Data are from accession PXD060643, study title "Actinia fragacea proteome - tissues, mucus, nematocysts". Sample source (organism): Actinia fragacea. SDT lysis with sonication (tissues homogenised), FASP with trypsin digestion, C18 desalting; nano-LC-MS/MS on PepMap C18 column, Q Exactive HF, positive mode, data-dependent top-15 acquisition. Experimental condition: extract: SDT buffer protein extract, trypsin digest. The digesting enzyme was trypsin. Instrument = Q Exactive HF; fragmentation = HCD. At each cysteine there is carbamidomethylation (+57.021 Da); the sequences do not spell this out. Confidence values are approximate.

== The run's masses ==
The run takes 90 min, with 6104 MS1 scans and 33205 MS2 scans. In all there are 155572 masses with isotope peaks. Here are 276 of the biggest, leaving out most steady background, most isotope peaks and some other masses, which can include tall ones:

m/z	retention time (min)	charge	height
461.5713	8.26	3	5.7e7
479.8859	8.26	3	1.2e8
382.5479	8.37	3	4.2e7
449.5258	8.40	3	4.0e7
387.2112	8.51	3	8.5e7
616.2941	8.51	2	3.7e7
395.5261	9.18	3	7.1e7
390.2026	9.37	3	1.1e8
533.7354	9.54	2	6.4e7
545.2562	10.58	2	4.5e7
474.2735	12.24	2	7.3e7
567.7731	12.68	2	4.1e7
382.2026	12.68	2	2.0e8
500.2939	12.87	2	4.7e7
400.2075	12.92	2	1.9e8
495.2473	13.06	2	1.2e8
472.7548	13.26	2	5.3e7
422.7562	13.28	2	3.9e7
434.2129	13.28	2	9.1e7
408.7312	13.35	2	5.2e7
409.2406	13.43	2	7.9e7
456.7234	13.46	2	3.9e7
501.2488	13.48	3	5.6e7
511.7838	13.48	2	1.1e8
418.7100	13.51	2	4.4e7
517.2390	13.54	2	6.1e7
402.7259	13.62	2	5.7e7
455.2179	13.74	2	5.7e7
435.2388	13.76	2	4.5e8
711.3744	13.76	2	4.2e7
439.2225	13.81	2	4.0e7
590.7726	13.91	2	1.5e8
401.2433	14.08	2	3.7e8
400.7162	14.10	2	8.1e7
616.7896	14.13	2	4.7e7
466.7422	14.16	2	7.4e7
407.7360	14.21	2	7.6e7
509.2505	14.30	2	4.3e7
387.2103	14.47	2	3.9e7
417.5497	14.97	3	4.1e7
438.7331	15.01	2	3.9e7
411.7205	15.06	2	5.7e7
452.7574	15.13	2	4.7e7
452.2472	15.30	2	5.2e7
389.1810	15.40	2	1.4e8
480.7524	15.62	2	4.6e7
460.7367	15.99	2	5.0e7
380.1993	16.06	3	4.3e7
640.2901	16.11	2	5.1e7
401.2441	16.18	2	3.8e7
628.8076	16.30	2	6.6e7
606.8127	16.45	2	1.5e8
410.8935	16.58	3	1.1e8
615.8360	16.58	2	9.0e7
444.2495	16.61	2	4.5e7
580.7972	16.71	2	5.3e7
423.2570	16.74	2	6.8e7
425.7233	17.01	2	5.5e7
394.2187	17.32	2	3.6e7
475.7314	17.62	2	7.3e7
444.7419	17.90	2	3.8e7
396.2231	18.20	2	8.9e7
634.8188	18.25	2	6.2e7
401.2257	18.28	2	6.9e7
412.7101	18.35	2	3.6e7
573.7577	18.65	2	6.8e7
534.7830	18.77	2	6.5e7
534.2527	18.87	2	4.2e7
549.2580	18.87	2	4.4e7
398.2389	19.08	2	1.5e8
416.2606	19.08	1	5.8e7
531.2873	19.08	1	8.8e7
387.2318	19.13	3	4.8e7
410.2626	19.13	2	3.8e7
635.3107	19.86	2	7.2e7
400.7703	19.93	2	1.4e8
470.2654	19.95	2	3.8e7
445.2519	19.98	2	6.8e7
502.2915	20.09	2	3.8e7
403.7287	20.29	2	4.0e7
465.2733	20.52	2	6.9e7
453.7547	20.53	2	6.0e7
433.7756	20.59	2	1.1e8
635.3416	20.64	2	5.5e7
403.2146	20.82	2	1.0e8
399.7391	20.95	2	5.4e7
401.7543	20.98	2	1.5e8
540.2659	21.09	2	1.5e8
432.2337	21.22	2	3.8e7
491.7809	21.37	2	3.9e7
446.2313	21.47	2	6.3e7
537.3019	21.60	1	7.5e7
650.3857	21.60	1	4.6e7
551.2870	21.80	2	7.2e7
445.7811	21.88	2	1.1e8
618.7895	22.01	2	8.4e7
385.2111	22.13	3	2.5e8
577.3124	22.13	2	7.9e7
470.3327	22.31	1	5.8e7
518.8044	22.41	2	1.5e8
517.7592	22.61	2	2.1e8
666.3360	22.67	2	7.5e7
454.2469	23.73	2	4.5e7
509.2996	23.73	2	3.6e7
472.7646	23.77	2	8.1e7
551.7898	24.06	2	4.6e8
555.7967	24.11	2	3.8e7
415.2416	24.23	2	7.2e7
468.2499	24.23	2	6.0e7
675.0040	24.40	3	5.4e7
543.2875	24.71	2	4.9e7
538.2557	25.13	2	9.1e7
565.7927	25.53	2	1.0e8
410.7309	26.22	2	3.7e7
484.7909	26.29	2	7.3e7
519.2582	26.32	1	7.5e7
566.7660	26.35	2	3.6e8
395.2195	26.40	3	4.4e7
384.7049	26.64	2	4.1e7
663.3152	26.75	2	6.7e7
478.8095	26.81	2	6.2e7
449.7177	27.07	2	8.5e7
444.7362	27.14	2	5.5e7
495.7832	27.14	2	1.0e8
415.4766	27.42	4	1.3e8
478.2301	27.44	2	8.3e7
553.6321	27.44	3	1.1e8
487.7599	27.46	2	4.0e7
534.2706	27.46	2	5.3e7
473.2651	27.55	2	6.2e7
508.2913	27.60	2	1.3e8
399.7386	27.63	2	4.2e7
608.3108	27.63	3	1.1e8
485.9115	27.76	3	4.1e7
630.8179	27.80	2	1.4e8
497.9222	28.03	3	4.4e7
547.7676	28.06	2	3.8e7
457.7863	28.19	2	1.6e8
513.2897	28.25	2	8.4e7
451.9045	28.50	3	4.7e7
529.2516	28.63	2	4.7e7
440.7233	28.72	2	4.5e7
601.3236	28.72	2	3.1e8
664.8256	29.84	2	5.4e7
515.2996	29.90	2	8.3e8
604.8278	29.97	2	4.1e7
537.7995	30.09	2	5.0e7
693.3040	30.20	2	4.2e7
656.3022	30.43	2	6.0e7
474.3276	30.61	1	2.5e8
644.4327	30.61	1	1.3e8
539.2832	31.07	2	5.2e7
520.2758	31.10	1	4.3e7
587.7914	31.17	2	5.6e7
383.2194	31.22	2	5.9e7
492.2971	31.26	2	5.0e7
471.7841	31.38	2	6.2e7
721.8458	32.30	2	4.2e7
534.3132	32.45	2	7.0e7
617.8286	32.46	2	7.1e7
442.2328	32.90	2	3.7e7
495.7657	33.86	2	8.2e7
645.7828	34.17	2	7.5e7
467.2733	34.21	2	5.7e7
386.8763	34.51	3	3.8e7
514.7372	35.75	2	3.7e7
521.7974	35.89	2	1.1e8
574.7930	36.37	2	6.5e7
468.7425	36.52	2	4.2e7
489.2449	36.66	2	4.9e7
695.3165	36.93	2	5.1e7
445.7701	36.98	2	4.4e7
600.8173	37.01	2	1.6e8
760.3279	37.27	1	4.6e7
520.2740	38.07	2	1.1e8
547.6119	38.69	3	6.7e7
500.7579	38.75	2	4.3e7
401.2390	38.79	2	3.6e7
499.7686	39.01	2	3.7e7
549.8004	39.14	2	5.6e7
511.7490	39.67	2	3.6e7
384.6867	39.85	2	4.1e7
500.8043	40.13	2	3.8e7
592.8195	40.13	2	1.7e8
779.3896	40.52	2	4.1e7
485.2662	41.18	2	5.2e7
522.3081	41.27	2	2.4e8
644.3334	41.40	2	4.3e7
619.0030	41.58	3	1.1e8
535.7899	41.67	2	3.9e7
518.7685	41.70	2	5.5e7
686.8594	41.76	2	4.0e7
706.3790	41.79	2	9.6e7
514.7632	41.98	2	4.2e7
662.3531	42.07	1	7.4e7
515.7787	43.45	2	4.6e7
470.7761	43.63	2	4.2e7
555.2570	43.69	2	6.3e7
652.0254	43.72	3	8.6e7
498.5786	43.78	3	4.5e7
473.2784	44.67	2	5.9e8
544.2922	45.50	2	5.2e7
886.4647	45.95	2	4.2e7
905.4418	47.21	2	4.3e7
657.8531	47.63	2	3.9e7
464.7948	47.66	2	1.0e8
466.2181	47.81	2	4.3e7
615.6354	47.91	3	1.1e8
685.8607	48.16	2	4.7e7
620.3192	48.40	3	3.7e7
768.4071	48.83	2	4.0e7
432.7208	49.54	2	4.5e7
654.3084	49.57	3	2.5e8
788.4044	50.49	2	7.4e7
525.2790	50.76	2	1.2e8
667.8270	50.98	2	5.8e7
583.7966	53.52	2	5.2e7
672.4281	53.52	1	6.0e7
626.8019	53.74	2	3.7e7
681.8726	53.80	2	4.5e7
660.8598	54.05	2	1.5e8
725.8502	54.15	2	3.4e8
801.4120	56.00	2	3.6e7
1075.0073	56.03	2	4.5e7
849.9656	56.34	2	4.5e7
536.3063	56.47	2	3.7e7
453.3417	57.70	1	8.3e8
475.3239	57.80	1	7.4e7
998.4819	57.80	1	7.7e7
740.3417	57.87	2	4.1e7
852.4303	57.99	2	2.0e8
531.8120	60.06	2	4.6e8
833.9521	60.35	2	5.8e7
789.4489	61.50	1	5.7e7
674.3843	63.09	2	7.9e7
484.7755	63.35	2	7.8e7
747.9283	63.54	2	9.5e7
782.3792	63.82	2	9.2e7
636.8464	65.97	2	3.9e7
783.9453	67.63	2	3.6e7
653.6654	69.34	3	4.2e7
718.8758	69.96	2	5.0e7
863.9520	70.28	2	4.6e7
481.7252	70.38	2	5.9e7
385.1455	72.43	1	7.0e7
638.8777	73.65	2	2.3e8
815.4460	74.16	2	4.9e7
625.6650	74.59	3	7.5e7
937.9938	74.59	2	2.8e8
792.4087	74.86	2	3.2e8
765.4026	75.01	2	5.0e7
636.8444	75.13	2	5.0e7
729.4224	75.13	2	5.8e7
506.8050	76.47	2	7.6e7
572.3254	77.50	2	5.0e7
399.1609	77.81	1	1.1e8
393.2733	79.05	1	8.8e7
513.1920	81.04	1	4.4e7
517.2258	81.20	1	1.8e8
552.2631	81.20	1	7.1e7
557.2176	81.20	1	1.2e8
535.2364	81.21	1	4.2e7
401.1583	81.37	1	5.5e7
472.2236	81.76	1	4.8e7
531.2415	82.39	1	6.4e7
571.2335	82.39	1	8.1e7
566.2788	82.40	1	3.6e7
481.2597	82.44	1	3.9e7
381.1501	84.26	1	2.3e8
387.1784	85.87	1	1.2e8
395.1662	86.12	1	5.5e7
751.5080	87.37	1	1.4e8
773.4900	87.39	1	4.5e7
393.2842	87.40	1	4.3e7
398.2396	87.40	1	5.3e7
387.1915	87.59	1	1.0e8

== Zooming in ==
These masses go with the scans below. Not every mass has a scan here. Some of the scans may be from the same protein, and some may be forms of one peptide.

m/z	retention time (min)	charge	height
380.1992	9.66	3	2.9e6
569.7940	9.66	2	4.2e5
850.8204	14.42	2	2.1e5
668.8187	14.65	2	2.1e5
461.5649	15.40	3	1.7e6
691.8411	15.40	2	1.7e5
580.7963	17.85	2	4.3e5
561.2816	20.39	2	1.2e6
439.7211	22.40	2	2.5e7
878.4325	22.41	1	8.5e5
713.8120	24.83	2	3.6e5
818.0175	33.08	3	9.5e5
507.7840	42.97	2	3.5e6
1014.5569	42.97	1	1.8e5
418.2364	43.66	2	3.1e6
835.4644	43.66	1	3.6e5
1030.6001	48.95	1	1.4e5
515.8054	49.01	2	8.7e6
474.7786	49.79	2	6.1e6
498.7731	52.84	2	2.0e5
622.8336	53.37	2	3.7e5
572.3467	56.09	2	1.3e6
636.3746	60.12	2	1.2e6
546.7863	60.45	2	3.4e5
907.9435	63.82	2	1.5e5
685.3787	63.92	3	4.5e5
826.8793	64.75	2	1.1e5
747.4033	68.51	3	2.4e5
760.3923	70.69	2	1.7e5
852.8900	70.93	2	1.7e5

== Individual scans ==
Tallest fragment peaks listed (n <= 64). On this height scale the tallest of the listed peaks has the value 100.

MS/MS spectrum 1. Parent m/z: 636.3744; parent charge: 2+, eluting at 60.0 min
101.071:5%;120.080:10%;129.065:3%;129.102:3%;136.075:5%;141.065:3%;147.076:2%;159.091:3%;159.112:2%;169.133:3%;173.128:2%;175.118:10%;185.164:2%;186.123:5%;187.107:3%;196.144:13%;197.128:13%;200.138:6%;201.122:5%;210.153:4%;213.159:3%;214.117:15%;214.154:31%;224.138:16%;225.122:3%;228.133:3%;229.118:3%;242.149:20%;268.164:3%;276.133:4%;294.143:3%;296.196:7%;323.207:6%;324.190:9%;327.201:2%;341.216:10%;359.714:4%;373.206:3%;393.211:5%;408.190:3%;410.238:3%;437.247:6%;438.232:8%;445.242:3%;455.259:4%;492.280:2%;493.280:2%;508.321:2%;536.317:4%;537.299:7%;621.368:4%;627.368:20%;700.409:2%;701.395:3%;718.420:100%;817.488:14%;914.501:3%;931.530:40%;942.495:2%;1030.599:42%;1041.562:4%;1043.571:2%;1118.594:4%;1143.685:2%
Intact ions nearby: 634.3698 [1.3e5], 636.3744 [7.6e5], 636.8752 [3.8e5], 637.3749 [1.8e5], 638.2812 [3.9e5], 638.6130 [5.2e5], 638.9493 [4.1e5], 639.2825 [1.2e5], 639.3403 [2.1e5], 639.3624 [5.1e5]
Top candidate: QLVNVPSFIVR
Est. probability: 99%
Source protein: Small ribosomal subunit protein uS4 (LOC116298880, A0A6P8I5V0, Actinia tenebrosa)
Interpreted peaks: y1 175.118, y5 621.368, y6 718.420, y6^2+ 359.714, y7 817.488, y8 931.530, y9 1030.599, y10 1143.685, b2 242.149, b3 341.216, b4 455.259, y6-H2O 700.409, y6-NH3 701.395, y8-NH3 914.501, b2-H2O 224.138, b2-NH3 225.122, b3-H2O 323.207, b3-NH3 324.190, b4-H2O 437.247, b4-NH3 438.232, b5-H2O 536.317, b5-NH3 537.299, a1 101.071, a2 214.154, p-H2O^2+ 627.368, internal-VP-CO 169.133, internal-LV-CO 185.164, internal-VN-CO 186.123, internal-VP 197.128, internal-LV 213.159, internal-VN 214.117, internal-LVN 327.201, internal-VNVP 410.238, internal-PSFI 445.242, imm(F) 120.080

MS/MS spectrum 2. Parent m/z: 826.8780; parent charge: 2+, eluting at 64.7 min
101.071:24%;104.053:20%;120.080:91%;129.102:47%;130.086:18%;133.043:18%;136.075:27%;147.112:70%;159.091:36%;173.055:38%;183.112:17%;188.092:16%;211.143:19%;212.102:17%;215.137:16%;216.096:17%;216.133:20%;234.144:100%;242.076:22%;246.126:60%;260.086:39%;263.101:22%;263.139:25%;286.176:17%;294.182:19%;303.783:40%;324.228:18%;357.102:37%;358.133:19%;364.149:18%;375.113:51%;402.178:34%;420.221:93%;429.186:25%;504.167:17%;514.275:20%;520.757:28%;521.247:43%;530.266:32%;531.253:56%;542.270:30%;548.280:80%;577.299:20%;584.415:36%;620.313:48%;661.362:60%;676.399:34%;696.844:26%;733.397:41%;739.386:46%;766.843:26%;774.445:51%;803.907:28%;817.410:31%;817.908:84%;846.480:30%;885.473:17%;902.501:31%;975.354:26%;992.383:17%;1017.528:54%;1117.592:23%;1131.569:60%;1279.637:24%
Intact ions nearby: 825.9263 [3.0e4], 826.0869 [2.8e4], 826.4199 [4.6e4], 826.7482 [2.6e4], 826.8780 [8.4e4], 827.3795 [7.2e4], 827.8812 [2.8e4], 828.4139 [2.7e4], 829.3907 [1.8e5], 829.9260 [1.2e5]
Top candidate: DGSDFNDQLLQWSK
Est. probability: 99%
Source protein: Cytochrome P450 4V2-like (LOC116295183, A0A6P8I1N5, Actinia tenebrosa)
Interpreted peaks: y1 147.112, y2 234.144, y3 420.221, y4 548.280, y5 661.362, y6 774.445, y7 902.501, y8 1017.528, y9 1131.569, b2 173.055, b3 260.086, b4 375.113, b9 992.383, y1-H2O 129.102, y1-NH3 130.086, y2-H2O 216.133, y4-H2O 530.266, y4-NH3 531.253, y7-NH3 885.473, b3-H2O 242.076, b4-H2O 357.102, b5-H2O 504.167, b9-NH3 975.354, internal-DF 263.101, internal-NDQ 358.133, internal-QWS 402.178, imm(Q) 101.071, imm(F) 120.080, imm(W) 159.091

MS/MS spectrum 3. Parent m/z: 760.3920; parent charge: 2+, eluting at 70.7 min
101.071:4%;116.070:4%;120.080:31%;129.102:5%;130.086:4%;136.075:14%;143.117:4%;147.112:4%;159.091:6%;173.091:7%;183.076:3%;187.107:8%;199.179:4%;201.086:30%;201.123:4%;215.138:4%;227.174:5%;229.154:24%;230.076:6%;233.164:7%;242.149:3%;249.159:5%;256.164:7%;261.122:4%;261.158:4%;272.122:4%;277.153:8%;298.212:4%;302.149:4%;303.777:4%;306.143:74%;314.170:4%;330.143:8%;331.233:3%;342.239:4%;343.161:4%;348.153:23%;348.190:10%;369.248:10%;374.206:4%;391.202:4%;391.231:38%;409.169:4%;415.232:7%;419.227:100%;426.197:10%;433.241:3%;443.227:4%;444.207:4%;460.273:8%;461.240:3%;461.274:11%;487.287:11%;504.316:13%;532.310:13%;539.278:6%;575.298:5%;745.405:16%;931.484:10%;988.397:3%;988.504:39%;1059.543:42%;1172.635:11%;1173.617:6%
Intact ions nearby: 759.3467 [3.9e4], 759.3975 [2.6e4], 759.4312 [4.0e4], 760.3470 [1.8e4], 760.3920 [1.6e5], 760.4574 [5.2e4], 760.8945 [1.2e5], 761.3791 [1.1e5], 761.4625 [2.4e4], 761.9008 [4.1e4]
Top candidate: EAFIAGWGLDEALK
Est. probability: 99%
Source protein: phosphoenolpyruvate mutase (LOC116289673, A0A6P8HIR7, Actinia tenebrosa)
Interpreted peaks: y1 147.112, y3 331.233, y4 460.273, y5 575.298, y7 745.405, y8 931.484, y9 988.504, y10 1059.543, y11 1172.635, b2 201.086, b3 348.153, b4 461.240, y1-H2O 129.102, y1-NH3 130.086, b2-H2O 183.076, b3-H2O 330.143, b4-H2O 443.227, a2 173.091, a4 433.241, internal-IAG 242.149, internal-EAL 314.170, imm(F) 120.080, imm(W) 159.091

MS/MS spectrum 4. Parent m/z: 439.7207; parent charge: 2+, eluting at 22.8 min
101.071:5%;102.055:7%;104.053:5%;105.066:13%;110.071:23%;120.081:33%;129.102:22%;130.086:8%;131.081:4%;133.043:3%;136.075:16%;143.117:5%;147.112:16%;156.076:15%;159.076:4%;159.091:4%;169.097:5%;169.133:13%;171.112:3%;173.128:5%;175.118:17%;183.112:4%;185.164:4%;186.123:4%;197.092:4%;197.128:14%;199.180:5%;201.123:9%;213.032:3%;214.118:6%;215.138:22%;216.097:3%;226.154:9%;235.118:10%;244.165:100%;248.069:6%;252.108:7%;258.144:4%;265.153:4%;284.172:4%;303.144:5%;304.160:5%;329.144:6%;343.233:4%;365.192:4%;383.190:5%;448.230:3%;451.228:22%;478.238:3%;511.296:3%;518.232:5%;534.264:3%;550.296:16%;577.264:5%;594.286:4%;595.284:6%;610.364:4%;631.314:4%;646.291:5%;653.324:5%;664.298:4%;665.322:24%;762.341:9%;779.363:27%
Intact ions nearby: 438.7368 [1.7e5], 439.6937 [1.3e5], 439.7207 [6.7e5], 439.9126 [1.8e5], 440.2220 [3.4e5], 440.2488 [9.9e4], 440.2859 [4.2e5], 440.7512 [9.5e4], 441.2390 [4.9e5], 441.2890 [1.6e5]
Top candidate: VNDVFER
Est. probability: 99%
Source protein: Histone H4 (LOC116289407, A0A6P8H706, Actinia tenebrosa)
Interpreted peaks: y1 175.118, y2 304.160, y3 451.228, y4 550.296, y5 665.322, y6 779.363, b2 214.118, b3 329.144, y6-NH3 762.341, b2-NH3 197.092, a2 186.123, imm(E) 102.055, imm(F) 120.081

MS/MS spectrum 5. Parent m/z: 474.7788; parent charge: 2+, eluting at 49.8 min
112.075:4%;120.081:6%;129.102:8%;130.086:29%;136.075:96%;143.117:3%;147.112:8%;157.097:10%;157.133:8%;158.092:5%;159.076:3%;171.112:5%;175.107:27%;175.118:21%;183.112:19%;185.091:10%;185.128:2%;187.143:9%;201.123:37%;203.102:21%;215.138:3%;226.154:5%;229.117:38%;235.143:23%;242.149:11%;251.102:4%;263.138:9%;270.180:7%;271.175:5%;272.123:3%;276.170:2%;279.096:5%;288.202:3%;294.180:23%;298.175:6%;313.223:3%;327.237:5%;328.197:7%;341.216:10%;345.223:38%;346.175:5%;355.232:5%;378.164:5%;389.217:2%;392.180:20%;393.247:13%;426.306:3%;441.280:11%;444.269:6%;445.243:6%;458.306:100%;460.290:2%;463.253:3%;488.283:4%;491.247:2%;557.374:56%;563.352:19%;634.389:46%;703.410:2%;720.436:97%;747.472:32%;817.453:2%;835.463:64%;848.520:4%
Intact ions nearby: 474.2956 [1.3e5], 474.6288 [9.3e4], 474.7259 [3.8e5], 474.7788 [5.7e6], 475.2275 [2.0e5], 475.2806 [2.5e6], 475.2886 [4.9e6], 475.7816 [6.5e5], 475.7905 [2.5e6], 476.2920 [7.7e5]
Top candidate: LDYVLGLR
Est. probability: 99%
Source protein: Small ribosomal subunit protein uS4 (LOC116298880, A0A6P8I5V0, Actinia tenebrosa)
Interpreted peaks: y1 175.118, y2 288.202, y3 345.223, y4 458.306, y5 557.374, y6 720.436, y7 835.463, b2 229.117, b3 392.180, b4 491.247, y1-NH3 158.092, y2-NH3 271.175, y3-NH3 328.197, y4-NH3 441.280, y6-NH3 703.410, y7-H2O 817.453, a2 201.123, a4 463.253, internal-LG-CO 143.117, internal-LG 171.112, internal-YV-CO 235.143, internal-DY-CO 251.102, internal-YV 263.138, internal-VLG 270.180, internal-DY 279.096, internal-DYV 378.164, imm(Y) 136.075

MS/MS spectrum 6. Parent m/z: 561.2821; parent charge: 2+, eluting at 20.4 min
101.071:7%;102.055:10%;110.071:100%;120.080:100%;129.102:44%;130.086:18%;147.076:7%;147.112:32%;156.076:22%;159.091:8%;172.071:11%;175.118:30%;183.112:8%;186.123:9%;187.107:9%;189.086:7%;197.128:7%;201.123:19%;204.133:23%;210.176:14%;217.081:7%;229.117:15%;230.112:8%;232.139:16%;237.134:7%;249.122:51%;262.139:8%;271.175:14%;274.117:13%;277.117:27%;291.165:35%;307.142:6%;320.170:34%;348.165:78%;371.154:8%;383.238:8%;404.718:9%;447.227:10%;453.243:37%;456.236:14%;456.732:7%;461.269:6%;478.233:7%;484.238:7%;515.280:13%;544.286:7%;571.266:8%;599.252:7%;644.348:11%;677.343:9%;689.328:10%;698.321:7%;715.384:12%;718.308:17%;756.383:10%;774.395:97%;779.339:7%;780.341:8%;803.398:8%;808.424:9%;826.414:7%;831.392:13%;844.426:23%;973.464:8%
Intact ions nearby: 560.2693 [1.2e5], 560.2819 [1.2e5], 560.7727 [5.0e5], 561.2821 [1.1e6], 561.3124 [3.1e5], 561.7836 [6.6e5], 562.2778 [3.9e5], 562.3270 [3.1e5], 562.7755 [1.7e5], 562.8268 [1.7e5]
Top candidate: [Gln->pyro-Glu]-QVHPDTGISGK
Est. probability: 99%
Source protein: a variant or close relative of Histone H4 (LOC116289407, A0A6P8H706, Actinia tenebrosa)
Interpreted peaks: y1 147.112, y2 204.133, y3 291.165, y5 461.269, y7 677.343, y8 774.395, b3 348.165, b7 718.308, b8 831.392, y1-H2O 129.102, y1-NH3 130.086, y2-H2O 186.123, y2-NH3 187.107, y8-H2O 756.383, y9-H2O^2+ 447.227, a2 183.112, a3 320.170, a8 803.398, internal-DT-CO 189.086, internal-IS 201.123, internal-DT 217.081, internal-VH 237.134, internal-PDTG 371.154, internal-PDTGI 484.238, internal-PDTGIS 571.266, imm(Q) 101.071, imm(H) 110.071

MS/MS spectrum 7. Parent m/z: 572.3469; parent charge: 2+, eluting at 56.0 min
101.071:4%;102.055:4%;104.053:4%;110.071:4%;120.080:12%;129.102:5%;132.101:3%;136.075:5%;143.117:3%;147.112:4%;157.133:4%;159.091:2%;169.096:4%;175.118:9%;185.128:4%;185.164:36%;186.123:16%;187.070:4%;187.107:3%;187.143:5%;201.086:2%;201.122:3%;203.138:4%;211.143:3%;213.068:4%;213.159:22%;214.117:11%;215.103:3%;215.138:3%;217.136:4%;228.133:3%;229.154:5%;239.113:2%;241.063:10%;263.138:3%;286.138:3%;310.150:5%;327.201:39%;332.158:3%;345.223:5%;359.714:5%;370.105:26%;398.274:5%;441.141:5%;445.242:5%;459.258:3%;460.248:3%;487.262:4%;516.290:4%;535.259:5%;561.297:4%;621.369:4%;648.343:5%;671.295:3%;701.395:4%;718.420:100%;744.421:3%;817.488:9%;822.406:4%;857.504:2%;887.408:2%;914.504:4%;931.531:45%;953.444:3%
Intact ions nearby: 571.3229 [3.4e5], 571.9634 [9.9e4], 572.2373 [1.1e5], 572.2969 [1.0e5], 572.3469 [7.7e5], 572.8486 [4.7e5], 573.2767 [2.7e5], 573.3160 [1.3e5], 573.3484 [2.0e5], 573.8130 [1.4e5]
Against scan 1, the neutral mass is about 128.06 Da lighter. The peaks in common include that scan's y1, y5, y6, y6^2+, y7 and y8. Shifted by that mass: scan 1's b3 to 213.159 (b2 here), b4 to 327.201 (b3 here).
Top candidate: LVNVPSFIVR
Est. probability: 99%
Source protein: Small ribosomal subunit protein uS4 (LOC116298880, A0A6P8I5V0, Actinia tenebrosa)
Interpreted peaks: y1 175.118, y5 621.369, y6 718.420, y6^2+ 359.714, y7 817.488, y8 931.531, b2 213.159, b3 327.201, y6-NH3 701.395, y8-NH3 914.504, a2 185.164, internal-VN-CO 186.123, internal-VN 214.117, internal-PSF 332.158, internal-PSFI 445.242, imm(F) 120.080

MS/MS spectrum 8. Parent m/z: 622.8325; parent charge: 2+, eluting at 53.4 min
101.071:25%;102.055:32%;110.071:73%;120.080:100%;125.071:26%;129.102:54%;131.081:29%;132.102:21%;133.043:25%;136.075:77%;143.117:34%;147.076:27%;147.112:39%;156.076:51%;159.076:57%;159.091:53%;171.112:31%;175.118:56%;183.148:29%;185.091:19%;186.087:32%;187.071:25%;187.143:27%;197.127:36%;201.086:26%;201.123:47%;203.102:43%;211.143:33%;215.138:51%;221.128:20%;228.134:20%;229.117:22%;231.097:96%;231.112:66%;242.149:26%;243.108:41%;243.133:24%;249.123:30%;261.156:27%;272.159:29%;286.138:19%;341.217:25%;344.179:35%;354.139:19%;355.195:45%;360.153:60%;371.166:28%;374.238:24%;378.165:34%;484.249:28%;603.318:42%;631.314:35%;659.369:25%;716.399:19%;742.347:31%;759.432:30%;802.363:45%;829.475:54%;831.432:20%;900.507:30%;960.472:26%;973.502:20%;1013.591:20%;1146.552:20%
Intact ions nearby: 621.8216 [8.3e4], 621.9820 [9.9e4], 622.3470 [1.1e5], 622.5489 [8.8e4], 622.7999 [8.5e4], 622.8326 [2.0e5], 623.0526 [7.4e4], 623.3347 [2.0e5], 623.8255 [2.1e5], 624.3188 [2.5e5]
Top candidate: SALTIQFIQSH
Est. probability: 99%
Source protein: Ras-like protein RAS2 (LOC116288200, A0A6P8H372, Actinia tenebrosa)
Interpreted peaks: y1 156.076, y2 243.108, y3 371.166, y4 484.249, y5 631.314, y8 973.502, b2 159.076, b3 272.159, y3-NH3 354.139, y6-NH3 742.347, b4-H2O 355.195, a2 131.081, imm(Q) 101.071, imm(H) 110.071, imm(F) 120.080

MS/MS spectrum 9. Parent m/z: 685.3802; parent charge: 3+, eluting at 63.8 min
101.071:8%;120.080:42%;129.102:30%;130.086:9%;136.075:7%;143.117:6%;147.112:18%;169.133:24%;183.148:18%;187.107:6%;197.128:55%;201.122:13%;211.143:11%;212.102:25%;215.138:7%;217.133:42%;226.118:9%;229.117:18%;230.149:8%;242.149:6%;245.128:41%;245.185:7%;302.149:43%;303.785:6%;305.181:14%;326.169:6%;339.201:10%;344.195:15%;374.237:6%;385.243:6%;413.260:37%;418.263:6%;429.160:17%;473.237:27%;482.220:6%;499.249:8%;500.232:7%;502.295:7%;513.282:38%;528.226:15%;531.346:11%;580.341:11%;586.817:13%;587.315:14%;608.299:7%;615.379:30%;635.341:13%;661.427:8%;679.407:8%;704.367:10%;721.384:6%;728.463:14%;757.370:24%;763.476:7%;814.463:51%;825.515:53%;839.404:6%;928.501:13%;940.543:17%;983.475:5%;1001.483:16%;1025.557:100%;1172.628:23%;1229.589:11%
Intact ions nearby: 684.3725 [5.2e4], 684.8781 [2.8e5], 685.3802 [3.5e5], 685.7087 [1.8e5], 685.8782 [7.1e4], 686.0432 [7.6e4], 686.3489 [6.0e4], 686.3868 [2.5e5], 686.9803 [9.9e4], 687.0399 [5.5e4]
Top candidate: TKPSEDVPFLDPIIQQVK
Est. probability: 90%
Source protein: Cytochrome b-c1 complex subunit 7 (LOC116290071, A0A6P8HJP9, Actinia tenebrosa)
Interpreted peaks: y1 147.112, y3 374.237, y4 502.295, y5 615.379, y6 728.463, y7 825.515, y7^2+ 413.260, y8 940.543, b2 230.149, b7 757.370, b9 1001.483, b11 1229.589, y1-H2O 129.102, y1-NH3 130.086, b9-H2O 983.475, internal-LDP 326.169, internal-VPF 344.195, internal-PSED 429.160, internal-PFLD 473.237, internal-PSEDV 528.226, internal-PIIQQ 580.341, internal-PIIQQV 679.407, imm(Q) 101.071, imm(F) 120.080

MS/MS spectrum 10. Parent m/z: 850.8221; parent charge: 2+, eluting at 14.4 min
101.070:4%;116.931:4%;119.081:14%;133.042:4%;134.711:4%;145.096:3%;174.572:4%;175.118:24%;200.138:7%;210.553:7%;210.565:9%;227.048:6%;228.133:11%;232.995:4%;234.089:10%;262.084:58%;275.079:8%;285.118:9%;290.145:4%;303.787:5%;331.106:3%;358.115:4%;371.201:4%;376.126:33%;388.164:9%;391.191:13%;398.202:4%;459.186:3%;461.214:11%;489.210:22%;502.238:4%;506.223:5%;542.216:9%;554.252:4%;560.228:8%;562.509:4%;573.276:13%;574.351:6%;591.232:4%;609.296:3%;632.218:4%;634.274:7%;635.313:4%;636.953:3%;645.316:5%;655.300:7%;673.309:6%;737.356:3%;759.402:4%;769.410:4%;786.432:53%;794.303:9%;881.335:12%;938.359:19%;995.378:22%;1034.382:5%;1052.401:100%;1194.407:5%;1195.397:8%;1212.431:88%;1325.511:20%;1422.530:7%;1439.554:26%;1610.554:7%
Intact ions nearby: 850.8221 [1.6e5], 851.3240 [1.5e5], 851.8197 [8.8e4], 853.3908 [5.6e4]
Top candidate: TCNLCGGGSCQDTDR
Est. probability: 99%
Source protein: Metalloendopeptidase (LOC116290999, A0A6P8HE49, Actinia tenebrosa)
Interpreted peaks: y1 175.118, y2 290.145, y3 391.191, y4 506.223, y5 634.274, y6 794.303, y7 881.335, y8 938.359, y9 995.378, y10 1052.401, y11 1212.431, y12 1325.511, y13 1439.554, b2 262.084, b3 376.126, b4 489.210, y10-H2O 1034.382, y11-NH3 1195.397, y13-NH3 1422.530, b3-H2O 358.115, b5-NH3 632.218, a2 234.089, a4 461.214, internal-NL-CO 200.138, internal-NL 228.133, internal-CN 275.079, internal-CNL 388.164, imm(Q) 101.070, imm(C(cam)) 133.042

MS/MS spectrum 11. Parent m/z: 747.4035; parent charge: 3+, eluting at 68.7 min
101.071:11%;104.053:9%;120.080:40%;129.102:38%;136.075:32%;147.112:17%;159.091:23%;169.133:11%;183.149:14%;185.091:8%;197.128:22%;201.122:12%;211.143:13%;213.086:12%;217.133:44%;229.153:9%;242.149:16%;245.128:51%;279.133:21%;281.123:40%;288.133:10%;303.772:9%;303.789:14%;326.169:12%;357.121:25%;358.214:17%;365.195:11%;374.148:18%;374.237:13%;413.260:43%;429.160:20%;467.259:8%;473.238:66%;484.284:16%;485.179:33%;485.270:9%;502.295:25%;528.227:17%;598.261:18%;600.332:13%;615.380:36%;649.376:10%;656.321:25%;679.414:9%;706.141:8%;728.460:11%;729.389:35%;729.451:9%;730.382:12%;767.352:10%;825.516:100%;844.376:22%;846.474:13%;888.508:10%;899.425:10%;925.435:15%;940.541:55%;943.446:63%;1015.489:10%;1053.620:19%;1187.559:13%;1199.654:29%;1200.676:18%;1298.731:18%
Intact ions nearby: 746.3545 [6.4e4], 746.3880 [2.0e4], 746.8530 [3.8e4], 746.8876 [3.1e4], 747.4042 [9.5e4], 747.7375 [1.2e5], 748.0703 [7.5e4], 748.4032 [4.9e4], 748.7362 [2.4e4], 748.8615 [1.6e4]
Against scan 9, this peptide measures about 186.07 Da heavier. Recurring here: scan 9's y1, y3, y4, y5, y6, y7, y7^2+ and y8. Moved by the same mass: scan 9's b7 to 943.446 (b8 here), b9 to 1187.559 (b10 here).
Top candidate: WTKPSEDVPFLDPIIQQVK
Est. probability: 99%
Source protein: Cytochrome b-c1 complex subunit 7 (LOC116290071, A0A6P8HJP9, Actinia tenebrosa)
Interpreted peaks: y1 147.112, y3 374.237, y4 502.295, y5 615.380, y6 728.460, y7 825.516, y7^2+ 413.260, y8 940.541, y9 1053.620, y10 1200.676, y11^2+ 649.376, b2 288.133, b7 844.376, b8 943.446, b10 1187.559, y1-H2O 129.102, y2-NH3 229.153, y4-H2O 484.284, y4-NH3 485.270, b8-H2O 925.435, internal-LDP 326.169, internal-PSED 429.160, internal-PFLD 473.238, internal-PSEDV 528.227, internal-PIIQQV 679.414, imm(Q) 101.071, imm(F) 120.080, imm(W) 159.091

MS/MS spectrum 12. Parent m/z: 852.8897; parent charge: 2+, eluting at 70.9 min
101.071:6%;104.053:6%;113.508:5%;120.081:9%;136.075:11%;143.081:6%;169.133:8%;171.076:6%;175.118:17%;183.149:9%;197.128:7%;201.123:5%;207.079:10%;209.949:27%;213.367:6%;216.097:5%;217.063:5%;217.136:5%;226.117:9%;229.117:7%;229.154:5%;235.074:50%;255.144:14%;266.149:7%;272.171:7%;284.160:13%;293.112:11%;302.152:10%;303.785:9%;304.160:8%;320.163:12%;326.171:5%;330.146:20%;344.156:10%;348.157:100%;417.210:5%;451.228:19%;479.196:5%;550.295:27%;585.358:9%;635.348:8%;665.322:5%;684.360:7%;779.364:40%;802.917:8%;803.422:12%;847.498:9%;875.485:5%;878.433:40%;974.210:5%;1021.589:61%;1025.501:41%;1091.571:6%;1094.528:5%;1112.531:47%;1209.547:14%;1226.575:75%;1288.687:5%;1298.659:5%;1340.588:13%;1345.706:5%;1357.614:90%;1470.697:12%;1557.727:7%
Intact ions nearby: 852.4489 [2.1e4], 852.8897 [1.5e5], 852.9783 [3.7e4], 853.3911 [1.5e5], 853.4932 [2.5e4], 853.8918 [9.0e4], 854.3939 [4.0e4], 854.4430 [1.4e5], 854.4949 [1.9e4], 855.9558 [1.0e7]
Against scan 4, the neutral mass is about 826.34 Da heavier. Shared peaks include scan 4's y1, y2, y3, y4, y5 and y6.
Top candidate: M[Oxidation]SIMNSFVNDVFER
Est. probability: 99%
Source protein: Histone H4 (LOC116289407, A0A6P8H706, Actinia tenebrosa)
Interpreted peaks: y1 175.118, y2 304.160, y3 451.228, y4 550.295, y5 665.322, y6 779.364, y7 878.433, y8 1025.501, y9 1112.531, y10 1226.575, y11 1357.614, y12 1470.697, y13 1557.727, b2 235.074, b3 348.157, b4 479.196, y9-H2O 1094.528, y10-NH3 1209.547, y11-NH3 1340.588, b2-CH4SO 171.076, b2-H2O 217.063, b3-CH4SO 284.160, b3-H2O 330.146, a2 207.079, a3 320.163, internal-SI 201.123, imm(M) 104.053, imm(F) 120.081

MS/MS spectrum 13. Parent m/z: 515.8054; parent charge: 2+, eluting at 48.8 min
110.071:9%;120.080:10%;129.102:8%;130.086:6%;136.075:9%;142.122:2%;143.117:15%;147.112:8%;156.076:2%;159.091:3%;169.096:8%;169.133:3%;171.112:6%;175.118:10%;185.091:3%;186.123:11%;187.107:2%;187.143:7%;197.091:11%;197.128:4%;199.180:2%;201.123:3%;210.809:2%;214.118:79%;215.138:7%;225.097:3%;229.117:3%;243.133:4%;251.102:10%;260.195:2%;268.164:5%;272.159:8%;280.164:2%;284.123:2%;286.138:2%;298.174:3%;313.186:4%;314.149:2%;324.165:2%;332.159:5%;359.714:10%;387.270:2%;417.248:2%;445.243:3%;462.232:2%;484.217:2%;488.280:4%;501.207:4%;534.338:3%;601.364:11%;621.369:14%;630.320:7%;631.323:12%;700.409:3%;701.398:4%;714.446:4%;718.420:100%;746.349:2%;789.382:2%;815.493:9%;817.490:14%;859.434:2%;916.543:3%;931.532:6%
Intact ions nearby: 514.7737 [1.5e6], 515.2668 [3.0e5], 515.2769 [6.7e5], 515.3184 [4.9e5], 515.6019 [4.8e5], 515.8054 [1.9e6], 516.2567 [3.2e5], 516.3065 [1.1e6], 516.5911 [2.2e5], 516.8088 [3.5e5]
Compared with scan 7, this peptide measures about 113.08 Da lighter. Shared peaks include that scan's y1, y5, y6, y6^2+, y7 and y8. Moved by the same mass: that scan's b3 to 214.118 (b2 here).
Top candidate: VNVPSFIVR
Est. probability: 99%
Source protein: Small ribosomal subunit protein uS4 (LOC116298880, A0A6P8I5V0, Actinia tenebrosa)
Interpreted peaks: y1 175.118, y3 387.270, y4 534.338, y5 621.369, y6 718.420, y6^2+ 359.714, y7 817.490, y8 931.532, b2 214.118, b3 313.186, y6-H2O 700.409, y6-NH3 701.398, b2-NH3 197.091, a2 186.123, internal-VP-CO 169.133, internal-PS 185.091, internal-VP 197.128, internal-PSF-H2O 314.149, internal-PSF 332.159, internal-PSFI 445.243, imm(F) 120.080

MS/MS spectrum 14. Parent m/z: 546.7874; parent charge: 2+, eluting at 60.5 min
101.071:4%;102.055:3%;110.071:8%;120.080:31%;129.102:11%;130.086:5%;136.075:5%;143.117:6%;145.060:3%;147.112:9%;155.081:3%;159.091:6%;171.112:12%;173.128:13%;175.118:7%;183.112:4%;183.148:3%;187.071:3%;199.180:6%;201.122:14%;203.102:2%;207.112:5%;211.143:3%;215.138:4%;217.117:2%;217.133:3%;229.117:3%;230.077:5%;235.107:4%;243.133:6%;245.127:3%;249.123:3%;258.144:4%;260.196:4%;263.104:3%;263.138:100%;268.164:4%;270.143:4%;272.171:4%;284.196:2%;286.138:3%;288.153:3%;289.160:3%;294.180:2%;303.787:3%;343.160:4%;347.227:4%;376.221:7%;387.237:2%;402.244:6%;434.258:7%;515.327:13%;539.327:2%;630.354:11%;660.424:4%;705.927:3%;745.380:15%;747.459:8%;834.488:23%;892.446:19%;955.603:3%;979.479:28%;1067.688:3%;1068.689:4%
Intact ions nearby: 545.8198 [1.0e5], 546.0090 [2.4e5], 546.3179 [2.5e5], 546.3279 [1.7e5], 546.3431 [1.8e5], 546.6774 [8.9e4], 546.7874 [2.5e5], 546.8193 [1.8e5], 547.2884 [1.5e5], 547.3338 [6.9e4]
Top candidate: ISFDDLLNR
Est. probability: 99%
Source protein: Asparagine--tRNA ligase, cytoplasmic (LOC116293898, A0A6P8HQ84, Actinia tenebrosa)
Interpreted peaks: y1 175.118, y2 289.160, y3 402.244, y4 515.327, y5 630.354, y6 745.380, y7 892.446, y8 979.479, b2 201.122, b2-H2O 183.112, a2 173.128, imm(F) 120.080

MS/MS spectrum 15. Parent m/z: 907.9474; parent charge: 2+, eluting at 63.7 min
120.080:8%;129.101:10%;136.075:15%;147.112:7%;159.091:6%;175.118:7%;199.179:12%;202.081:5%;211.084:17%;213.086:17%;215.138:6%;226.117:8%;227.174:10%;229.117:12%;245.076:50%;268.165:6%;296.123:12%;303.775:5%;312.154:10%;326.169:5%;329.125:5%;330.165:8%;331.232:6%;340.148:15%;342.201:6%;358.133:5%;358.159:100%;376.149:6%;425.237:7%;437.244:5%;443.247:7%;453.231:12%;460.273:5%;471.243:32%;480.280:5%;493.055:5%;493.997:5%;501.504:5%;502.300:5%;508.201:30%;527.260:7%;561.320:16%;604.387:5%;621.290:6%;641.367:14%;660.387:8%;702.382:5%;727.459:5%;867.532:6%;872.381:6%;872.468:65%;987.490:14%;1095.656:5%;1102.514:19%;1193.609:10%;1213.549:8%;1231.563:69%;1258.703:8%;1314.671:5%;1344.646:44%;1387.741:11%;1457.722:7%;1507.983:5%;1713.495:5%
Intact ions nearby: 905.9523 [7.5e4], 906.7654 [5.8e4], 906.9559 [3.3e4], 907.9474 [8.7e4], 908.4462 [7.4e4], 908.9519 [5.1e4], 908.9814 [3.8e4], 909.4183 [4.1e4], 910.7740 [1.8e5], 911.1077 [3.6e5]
Top candidate: EDLLIEDDPDVTEALK
Est. probability: 99%
Source protein: Cytochrome b-c1 complex subunit 7 (LOC116290071, A0A6P8HJP9, Actinia tenebrosa)
Interpreted peaks: y1 147.112, y3 331.232, y4 460.273, y5 561.320, y6 660.387, y8 872.468, y9 987.490, y10 1102.514, y11 1231.563, y12 1344.646, y13 1457.722, b2 245.076, b3 358.159, b4 471.243, y1-H2O 129.101, y4-NH3 443.247, y11-H2O 1213.549, b3-H2O 340.148, b4-H2O 453.231, a3 330.165, internal-LL-CO 199.179, internal-DP 213.086, internal-LL 227.174, internal-DL 229.117, internal-PDV 312.154, internal-DLL 342.201

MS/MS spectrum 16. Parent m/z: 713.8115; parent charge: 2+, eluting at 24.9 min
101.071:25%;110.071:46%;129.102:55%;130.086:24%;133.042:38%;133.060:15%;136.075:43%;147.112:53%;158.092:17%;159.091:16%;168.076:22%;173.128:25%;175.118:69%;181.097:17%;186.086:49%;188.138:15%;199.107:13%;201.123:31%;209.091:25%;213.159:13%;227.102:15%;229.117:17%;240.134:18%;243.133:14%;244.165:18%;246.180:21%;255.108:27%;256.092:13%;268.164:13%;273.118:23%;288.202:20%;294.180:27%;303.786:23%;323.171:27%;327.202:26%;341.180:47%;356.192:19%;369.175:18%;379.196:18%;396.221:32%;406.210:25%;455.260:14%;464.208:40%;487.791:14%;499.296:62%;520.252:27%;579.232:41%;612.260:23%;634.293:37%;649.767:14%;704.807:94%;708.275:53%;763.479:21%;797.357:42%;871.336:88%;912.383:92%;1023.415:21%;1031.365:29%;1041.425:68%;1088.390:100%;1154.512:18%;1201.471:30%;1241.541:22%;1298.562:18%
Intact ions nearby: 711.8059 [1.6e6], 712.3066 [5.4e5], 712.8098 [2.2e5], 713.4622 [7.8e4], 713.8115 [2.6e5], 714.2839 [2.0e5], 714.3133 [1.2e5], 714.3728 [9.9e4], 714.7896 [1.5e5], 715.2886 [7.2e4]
Top candidate: QGSLEDYNNCVK
Est. probability: 90%
Source protein: aldehyde dehydrogenase (NAD(+)) (LOC116299278, A0A6P8I715, Actinia tenebrosa)
Interpreted peaks: y1 147.112, y2 246.180, y3 406.210, y4 520.252, y5 634.293, y6 797.357, y7 912.383, y8 1041.425, y9 1154.512, y10 1241.541, y11 1298.562, b2 186.086, b3 273.118, y1-H2O 129.102, y1-NH3 130.086, y8-H2O 1023.415, b2-H2O 168.076, b3-H2O 255.108, b3-NH3 256.092, b4-NH3 369.175, b6-H2O 612.260, a1 101.071, a2 158.092, p-H2O^2+ 704.807, internal-SL-CO 173.128, internal-SL 201.123, internal-LE 243.133, imm(C(cam)) 133.042, imm(Y) 136.075

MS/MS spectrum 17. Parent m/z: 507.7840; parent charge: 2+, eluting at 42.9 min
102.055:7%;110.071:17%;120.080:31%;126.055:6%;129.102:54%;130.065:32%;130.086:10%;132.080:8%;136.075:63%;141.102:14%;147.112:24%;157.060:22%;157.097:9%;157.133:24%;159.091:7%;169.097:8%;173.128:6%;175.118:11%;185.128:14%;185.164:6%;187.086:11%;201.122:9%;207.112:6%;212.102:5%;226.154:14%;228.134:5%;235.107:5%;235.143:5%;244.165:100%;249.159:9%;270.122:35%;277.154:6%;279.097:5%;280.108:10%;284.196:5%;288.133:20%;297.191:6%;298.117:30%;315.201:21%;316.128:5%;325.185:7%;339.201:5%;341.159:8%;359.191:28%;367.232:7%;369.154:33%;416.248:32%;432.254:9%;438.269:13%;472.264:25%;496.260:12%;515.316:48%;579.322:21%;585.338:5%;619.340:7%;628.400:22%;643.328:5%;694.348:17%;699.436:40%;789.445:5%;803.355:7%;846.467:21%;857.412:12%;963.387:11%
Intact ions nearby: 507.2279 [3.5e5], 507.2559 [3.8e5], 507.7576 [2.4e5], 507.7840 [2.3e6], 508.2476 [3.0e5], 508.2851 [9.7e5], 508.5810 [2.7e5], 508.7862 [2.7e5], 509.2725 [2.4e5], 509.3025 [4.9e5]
Top candidate: EWALVTAPK
Est. probability: 99%
Source protein: aldehyde dehydrogenase (NAD(+)) (LOC116299278, A0A6P8I715, Actinia tenebrosa)
Interpreted peaks: y1 147.112, y2 244.165, y3 315.201, y4 416.248, y5 515.316, y6 628.400, y7 699.436, b2 316.128, y1-H2O 129.102, y1-NH3 130.086, y2-H2O 226.154, y3-H2O 297.191, y5-H2O^2+ 249.159, b2-H2O 298.117, b3-H2O 369.154, a1 102.055, a2 288.133, internal-ALV 284.196, imm(W) 159.091

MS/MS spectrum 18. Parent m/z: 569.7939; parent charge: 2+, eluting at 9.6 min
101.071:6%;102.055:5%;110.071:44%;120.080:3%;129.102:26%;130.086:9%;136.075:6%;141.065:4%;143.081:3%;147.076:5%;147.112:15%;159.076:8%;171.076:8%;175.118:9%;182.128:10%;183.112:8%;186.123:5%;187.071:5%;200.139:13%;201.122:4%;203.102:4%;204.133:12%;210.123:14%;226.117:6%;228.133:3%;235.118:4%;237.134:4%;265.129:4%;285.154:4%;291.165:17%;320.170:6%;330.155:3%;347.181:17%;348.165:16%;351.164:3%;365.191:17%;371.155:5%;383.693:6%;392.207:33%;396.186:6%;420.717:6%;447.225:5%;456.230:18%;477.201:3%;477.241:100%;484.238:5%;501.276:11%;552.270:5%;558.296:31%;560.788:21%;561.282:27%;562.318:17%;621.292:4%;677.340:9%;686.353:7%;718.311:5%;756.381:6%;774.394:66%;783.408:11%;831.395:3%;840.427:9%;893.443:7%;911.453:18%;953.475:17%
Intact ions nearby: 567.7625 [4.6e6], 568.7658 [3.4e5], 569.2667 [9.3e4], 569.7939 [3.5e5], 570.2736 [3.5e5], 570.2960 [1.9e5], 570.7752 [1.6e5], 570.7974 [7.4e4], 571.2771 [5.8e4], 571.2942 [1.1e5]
Relative to scan 6, the neutral mass is about 17.02 Da heavier. Recurring here: scan 6's y1, y2, y3, y7 and y8. Moved by the same mass: that scan's b3 to 365.191.
Top candidate: QVHPDTGISGK
Est. probability: 99%
Source protein: a variant or close relative of Histone H4 (LOC116289407, A0A6P8H706, Actinia tenebrosa)
Interpreted peaks: y1 147.112, y2 204.133, y3 291.165, y6 562.318, y7 677.340, y8 774.394, y9 911.453, y9^2+ 456.230, b2 228.133, b3 365.191, y1-H2O 129.102, y1-NH3 130.086, y2-H2O 186.123, y8-H2O 756.381, y9-H2O 893.443, y9-H2O^2+ 447.225, b2-H2O 210.123, b3-H2O 347.181, b3-NH3 348.165, b7-NH3 718.311, b8-NH3 831.395, a1 101.071, a2 200.139, p-H2O^2+ 560.788, p-NH3^2+ 561.282, internal-TG-H2O 141.065, internal-TG 159.076, internal-IS-H2O 183.112, internal-IS 201.122, internal-HP 235.118, internal-VH 237.134, internal-PDTG 371.155, internal-PDTGI 484.238, imm(H) 110.071

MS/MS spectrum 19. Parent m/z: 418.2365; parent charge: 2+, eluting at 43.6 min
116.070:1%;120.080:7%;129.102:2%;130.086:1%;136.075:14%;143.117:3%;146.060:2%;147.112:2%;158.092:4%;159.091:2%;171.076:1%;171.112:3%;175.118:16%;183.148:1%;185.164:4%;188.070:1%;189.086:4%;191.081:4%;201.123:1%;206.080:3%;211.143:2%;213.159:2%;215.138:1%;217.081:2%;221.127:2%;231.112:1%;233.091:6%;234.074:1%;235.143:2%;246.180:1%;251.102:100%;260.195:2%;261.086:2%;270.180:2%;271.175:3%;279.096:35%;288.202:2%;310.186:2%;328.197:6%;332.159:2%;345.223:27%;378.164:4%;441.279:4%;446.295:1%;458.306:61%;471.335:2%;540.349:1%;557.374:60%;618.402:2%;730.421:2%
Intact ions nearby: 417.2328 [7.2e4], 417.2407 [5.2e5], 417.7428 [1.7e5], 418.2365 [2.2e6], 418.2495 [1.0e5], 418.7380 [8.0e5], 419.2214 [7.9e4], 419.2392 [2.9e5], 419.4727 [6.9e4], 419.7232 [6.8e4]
Relative to scan 5, the neutral mass is about 113.08 Da lighter. Recurring here: that scan's y1, y2, y3, y4 and y5. Moved by the same mass: scan 5's b3 to 279.096 (b2 here), b4 to 378.164 (b3 here).
Top candidate: DYVLGLR
Est. probability: 99%
Source protein: Small ribosomal subunit protein uS4 (LOC116298880, A0A6P8I5V0, Actinia tenebrosa)
Interpreted peaks: y1 175.118, y2 288.202, y3 345.223, y4 458.306, y5 557.374, b2 279.096, b3 378.164, y1-NH3 158.092, y2-NH3 271.175, y3-NH3 328.197, y4-NH3 441.279, y5-NH3 540.349, b2-H2O 261.086, a2 251.102, internal-LG-CO 143.117, internal-LG 171.112, internal-VL-CO 185.164, internal-VL 213.159, internal-VLG 270.180, imm(Y) 136.075

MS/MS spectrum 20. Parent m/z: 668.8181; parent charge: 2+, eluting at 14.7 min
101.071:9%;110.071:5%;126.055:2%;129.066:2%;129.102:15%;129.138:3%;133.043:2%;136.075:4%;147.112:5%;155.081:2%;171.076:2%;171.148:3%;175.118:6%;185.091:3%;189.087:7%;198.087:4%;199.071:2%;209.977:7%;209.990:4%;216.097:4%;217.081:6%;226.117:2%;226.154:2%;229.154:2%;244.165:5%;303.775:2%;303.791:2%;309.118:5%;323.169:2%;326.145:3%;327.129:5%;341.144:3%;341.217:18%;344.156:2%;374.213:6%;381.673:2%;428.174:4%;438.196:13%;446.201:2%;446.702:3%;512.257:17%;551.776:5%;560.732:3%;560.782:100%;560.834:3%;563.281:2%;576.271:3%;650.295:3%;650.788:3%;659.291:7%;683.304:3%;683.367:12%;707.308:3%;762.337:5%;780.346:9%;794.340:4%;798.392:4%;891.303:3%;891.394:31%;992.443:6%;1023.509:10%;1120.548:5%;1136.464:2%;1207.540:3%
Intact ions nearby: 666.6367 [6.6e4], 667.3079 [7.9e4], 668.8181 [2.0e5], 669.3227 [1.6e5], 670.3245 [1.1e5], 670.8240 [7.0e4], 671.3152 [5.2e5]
Top candidate: SEPPQDPTGSPPK
Est. probability: 99%
Source protein: Stomatin-like protein 2, mitochondrial (LOC116297468, A0A6P8IA31, Actinia tenebrosa)
Interpreted peaks: y1 147.112, y2 244.165, y3 341.217, y7 683.367, y8 798.392, y10 1023.509, y10^2+ 512.257, y11 1120.548, y11^2+ 560.782, b2 217.081, y1-H2O 129.102, y2-H2O 226.154, y11-H2O^2+ 551.776, b2-H2O 199.071, a2 189.087, internal-SP 185.091, internal-PQ 226.117, internal-PPQ 323.169, internal-PQD 341.144, internal-PPQD 438.196, imm(Q) 101.071

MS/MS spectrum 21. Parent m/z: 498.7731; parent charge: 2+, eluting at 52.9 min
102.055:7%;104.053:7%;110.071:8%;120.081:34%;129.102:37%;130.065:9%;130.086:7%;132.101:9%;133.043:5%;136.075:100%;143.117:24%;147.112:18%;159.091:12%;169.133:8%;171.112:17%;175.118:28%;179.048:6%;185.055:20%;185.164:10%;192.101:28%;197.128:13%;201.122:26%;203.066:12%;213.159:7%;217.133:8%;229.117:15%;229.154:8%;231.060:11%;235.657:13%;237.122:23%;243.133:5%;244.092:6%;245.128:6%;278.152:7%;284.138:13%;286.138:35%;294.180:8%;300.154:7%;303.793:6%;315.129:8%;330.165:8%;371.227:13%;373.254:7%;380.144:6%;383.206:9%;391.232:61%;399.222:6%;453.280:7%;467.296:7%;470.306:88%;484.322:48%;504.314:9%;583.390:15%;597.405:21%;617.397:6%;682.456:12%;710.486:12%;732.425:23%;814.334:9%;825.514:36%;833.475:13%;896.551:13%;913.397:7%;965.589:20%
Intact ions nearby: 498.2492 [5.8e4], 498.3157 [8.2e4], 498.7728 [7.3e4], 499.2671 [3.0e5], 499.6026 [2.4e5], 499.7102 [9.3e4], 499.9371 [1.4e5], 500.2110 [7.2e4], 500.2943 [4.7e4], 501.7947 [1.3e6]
Top candidate: YTDLLPFK
Est. probability: 99%
Source protein: Uncharacterized protein LOC116289561 (LOC116289561, A0A6P8HIH1, Actinia tenebrosa)
Interpreted peaks: y1 147.112, y2 294.180, y3 391.232, y4 504.314, y5 617.397, y6 732.425, y7 833.475, b3 380.144, y1-H2O 129.102, y1-NH3 130.086, a2 237.122, internal-TDL 330.165, imm(F) 120.081, imm(Y) 136.075
Probable second peptide in the scan: DDDGKPWVLPVVR (3+, m/z 499.27): y1 175.118, b2 231.060, y3 373.254, y4 470.306, y5 583.390, y6 682.456, b7 814.334, b8 913.397, y8 965.589

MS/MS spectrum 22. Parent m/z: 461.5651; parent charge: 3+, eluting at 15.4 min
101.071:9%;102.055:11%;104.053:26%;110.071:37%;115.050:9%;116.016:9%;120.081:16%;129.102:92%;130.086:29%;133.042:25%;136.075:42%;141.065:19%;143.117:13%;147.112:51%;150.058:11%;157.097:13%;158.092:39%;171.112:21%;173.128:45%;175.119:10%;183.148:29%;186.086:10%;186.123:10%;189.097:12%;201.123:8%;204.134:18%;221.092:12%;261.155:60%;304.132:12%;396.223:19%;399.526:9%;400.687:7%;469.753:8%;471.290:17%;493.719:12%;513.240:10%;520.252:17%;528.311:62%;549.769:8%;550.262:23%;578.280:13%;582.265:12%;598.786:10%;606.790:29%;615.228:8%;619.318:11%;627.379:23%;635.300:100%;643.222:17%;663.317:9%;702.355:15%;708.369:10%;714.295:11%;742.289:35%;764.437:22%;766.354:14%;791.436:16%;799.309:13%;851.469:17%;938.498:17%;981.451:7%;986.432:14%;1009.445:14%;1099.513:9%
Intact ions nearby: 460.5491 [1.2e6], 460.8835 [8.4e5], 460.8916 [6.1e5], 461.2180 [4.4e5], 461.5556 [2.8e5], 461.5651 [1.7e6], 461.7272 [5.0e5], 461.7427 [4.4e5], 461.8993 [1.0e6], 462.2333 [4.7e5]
Top candidate: IGGGCSSHVGPIGGK
Est. probability: 99%
Source protein: Metalloendopeptidase (LOC116290999, A0A6P8HE49, Actinia tenebrosa)
Interpreted peaks: y1 147.112, y2 204.134, y3 261.155, y5 471.290, y6 528.311, y7 627.379, y8 764.437, y9 851.469, y10 938.498, y10^2+ 469.753, y11^2+ 549.769, y12^2+ 578.280, y13^2+ 606.790, y14^2+ 635.300, b2 171.112, b11 1009.445, y1-H2O 129.102, y1-NH3 130.086, y2-H2O 186.123, a2 143.117, a11 981.451, internal-GG 115.050, internal-VG 157.097, imm(H) 110.071, imm(C(cam)) 133.042

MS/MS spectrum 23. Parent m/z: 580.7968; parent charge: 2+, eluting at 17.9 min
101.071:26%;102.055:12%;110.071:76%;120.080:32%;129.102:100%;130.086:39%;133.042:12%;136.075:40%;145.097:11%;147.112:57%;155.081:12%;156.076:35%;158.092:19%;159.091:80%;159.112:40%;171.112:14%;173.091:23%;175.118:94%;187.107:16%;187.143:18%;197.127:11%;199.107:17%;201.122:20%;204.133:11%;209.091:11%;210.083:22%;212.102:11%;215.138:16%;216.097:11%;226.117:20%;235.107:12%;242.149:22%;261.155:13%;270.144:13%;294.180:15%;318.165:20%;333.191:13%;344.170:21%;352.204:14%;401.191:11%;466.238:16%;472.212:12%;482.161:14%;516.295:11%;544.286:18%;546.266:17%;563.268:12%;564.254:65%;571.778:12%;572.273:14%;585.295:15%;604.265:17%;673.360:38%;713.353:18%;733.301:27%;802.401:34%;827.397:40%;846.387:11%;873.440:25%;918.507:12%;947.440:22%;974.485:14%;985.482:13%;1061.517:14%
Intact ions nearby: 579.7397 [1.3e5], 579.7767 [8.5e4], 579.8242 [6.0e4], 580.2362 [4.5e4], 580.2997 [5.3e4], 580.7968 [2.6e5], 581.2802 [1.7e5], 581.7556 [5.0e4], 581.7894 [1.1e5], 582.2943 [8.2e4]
Top candidate: VSTAEGQELAR
Est. probability: 99%
Source protein: Ras-like protein RAS2 (LOC116288200, A0A6P8H372, Actinia tenebrosa)
Interpreted peaks: y1 175.118, y6 673.360, y7 802.401, y8 873.440, y9 974.485, y10 1061.517, b2 187.107, y1-NH3 158.092, b3-H2O 270.144, a2 159.112, imm(Q) 101.071, imm(E) 102.055

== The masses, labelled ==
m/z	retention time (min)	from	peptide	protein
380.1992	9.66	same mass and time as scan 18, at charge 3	QVHPDTGISGK	a variant or close relative of Histone H4 (A0A6P8H706)
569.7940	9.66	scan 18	QVHPDTGISGK	a variant or close relative of Histone H4 (A0A6P8H706)
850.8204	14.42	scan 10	TCNLCGGGSCQDTDR	Metalloendopeptidase (A0A6P8HE49)
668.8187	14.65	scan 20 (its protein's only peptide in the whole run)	SEPPQDPTGSPPK	Stomatin-like protein 2, mitochondrial (A0A6P8IA31) (rests on one peptide)
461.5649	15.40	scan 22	IGGGCSSHVGPIGGK	Metalloendopeptidase (A0A6P8HE49)
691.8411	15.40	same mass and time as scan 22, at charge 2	IGGGCSSHVGPIGGK	Metalloendopeptidase (A0A6P8HE49)
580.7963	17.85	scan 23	VSTAEGQELAR	Ras-like protein RAS2 (A0A6P8H372)
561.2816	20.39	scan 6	[Gln->pyro-Glu]-QVHPDTGISGK	a variant or close relative of Histone H4 (A0A6P8H706)
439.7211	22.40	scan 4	VNDVFER	Histone H4 (A0A6P8H706)
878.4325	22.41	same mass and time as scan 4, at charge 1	VNDVFER	Histone H4 (A0A6P8H706)
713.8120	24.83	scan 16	QGSLEDYNNCVK	aldehyde dehydrogenase (NAD(+)) (A0A6P8I715)
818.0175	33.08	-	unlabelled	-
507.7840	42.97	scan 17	EWALVTAPK	aldehyde dehydrogenase (NAD(+)) (A0A6P8I715)
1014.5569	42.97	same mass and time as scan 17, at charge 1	EWALVTAPK	aldehyde dehydrogenase (NAD(+)) (A0A6P8I715)
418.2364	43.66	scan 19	DYVLGLR	Small ribosomal subunit protein uS4 (A0A6P8I5V0)
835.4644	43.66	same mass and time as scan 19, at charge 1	DYVLGLR	Small ribosomal subunit protein uS4 (A0A6P8I5V0)
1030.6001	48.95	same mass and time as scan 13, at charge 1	VNVPSFIVR	Small ribosomal subunit protein uS4 (A0A6P8I5V0)
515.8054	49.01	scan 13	VNVPSFIVR	Small ribosomal subunit protein uS4 (A0A6P8I5V0)
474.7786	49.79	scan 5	LDYVLGLR	Small ribosomal subunit protein uS4 (A0A6P8I5V0)
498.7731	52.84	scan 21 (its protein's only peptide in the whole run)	YTDLLPFK	Uncharacterized protein LOC116289561 (A0A6P8HIH1) (rests on one peptide)
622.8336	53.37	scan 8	SALTIQFIQSH	Ras-like protein RAS2 (A0A6P8H372)
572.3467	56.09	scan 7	LVNVPSFIVR	Small ribosomal subunit protein uS4 (A0A6P8I5V0)
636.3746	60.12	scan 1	QLVNVPSFIVR	Small ribosomal subunit protein uS4 (A0A6P8I5V0)
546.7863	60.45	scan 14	ISFDDLLNR	Asparagine--tRNA ligase, cytoplasmic (A0A6P8HQ84)
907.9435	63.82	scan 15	EDLLIEDDPDVTEALK	Cytochrome b-c1 complex subunit 7 (A0A6P8HJP9)
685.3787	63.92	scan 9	TKPSEDVPFLDPIIQQVK	Cytochrome b-c1 complex subunit 7 (A0A6P8HJP9)
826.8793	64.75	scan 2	DGSDFNDQLLQWSK	Cytochrome P450 4V2-like (A0A6P8I1N5)
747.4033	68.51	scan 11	WTKPSEDVPFLDPIIQQVK	Cytochrome b-c1 complex subunit 7 (A0A6P8HJP9)
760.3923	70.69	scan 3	EAFIAGWGLDEALK	phosphoenolpyruvate mutase (A0A6P8HIR7)
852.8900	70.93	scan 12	M[Oxidation]SIMNSFVNDVFER	Histone H4 (A0A6P8H706)

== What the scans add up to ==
- Scans 1, 5, 7, 13 and 19: 5 peptides of Small ribosomal subunit protein uS4 (LOC116298880, A0A6P8I5V0, Actinia tenebrosa). These scans cover residues 91-98 and 137-147 of its 192 residues.
- Scans 4, 6, 12 and 18: 3 peptides of Histone H4 (LOC116289407, A0A6P8H706, Actinia tenebrosa) or of its close relatives.
- Scans 8 and 23: 2 peptides of Ras-like protein RAS2 (LOC116288200, A0A6P8H372, Actinia tenebrosa). These scans cover residues 25-35 and 134-144 of its 196 residues.
- Scans 9, 11 and 15: 3 peptides of Cytochrome b-c1 complex subunit 7 (LOC116290071, A0A6P8HJP9, Actinia tenebrosa). These scans cover residues 43-58 and 90-108 of its 120 residues.
- Scans 10 and 22: 2 peptides of Metalloendopeptidase (LOC116290999, A0A6P8HE49, Actinia tenebrosa). These scans cover residues 107-121 and 306-320 of its 347 residues.
- Scans 16 and 17: 2 peptides of aldehyde dehydrogenase (NAD(+)) (LOC116299278, A0A6P8I715, Actinia tenebrosa). These scans cover residues 85-96 and 104-112 of its 542 residues.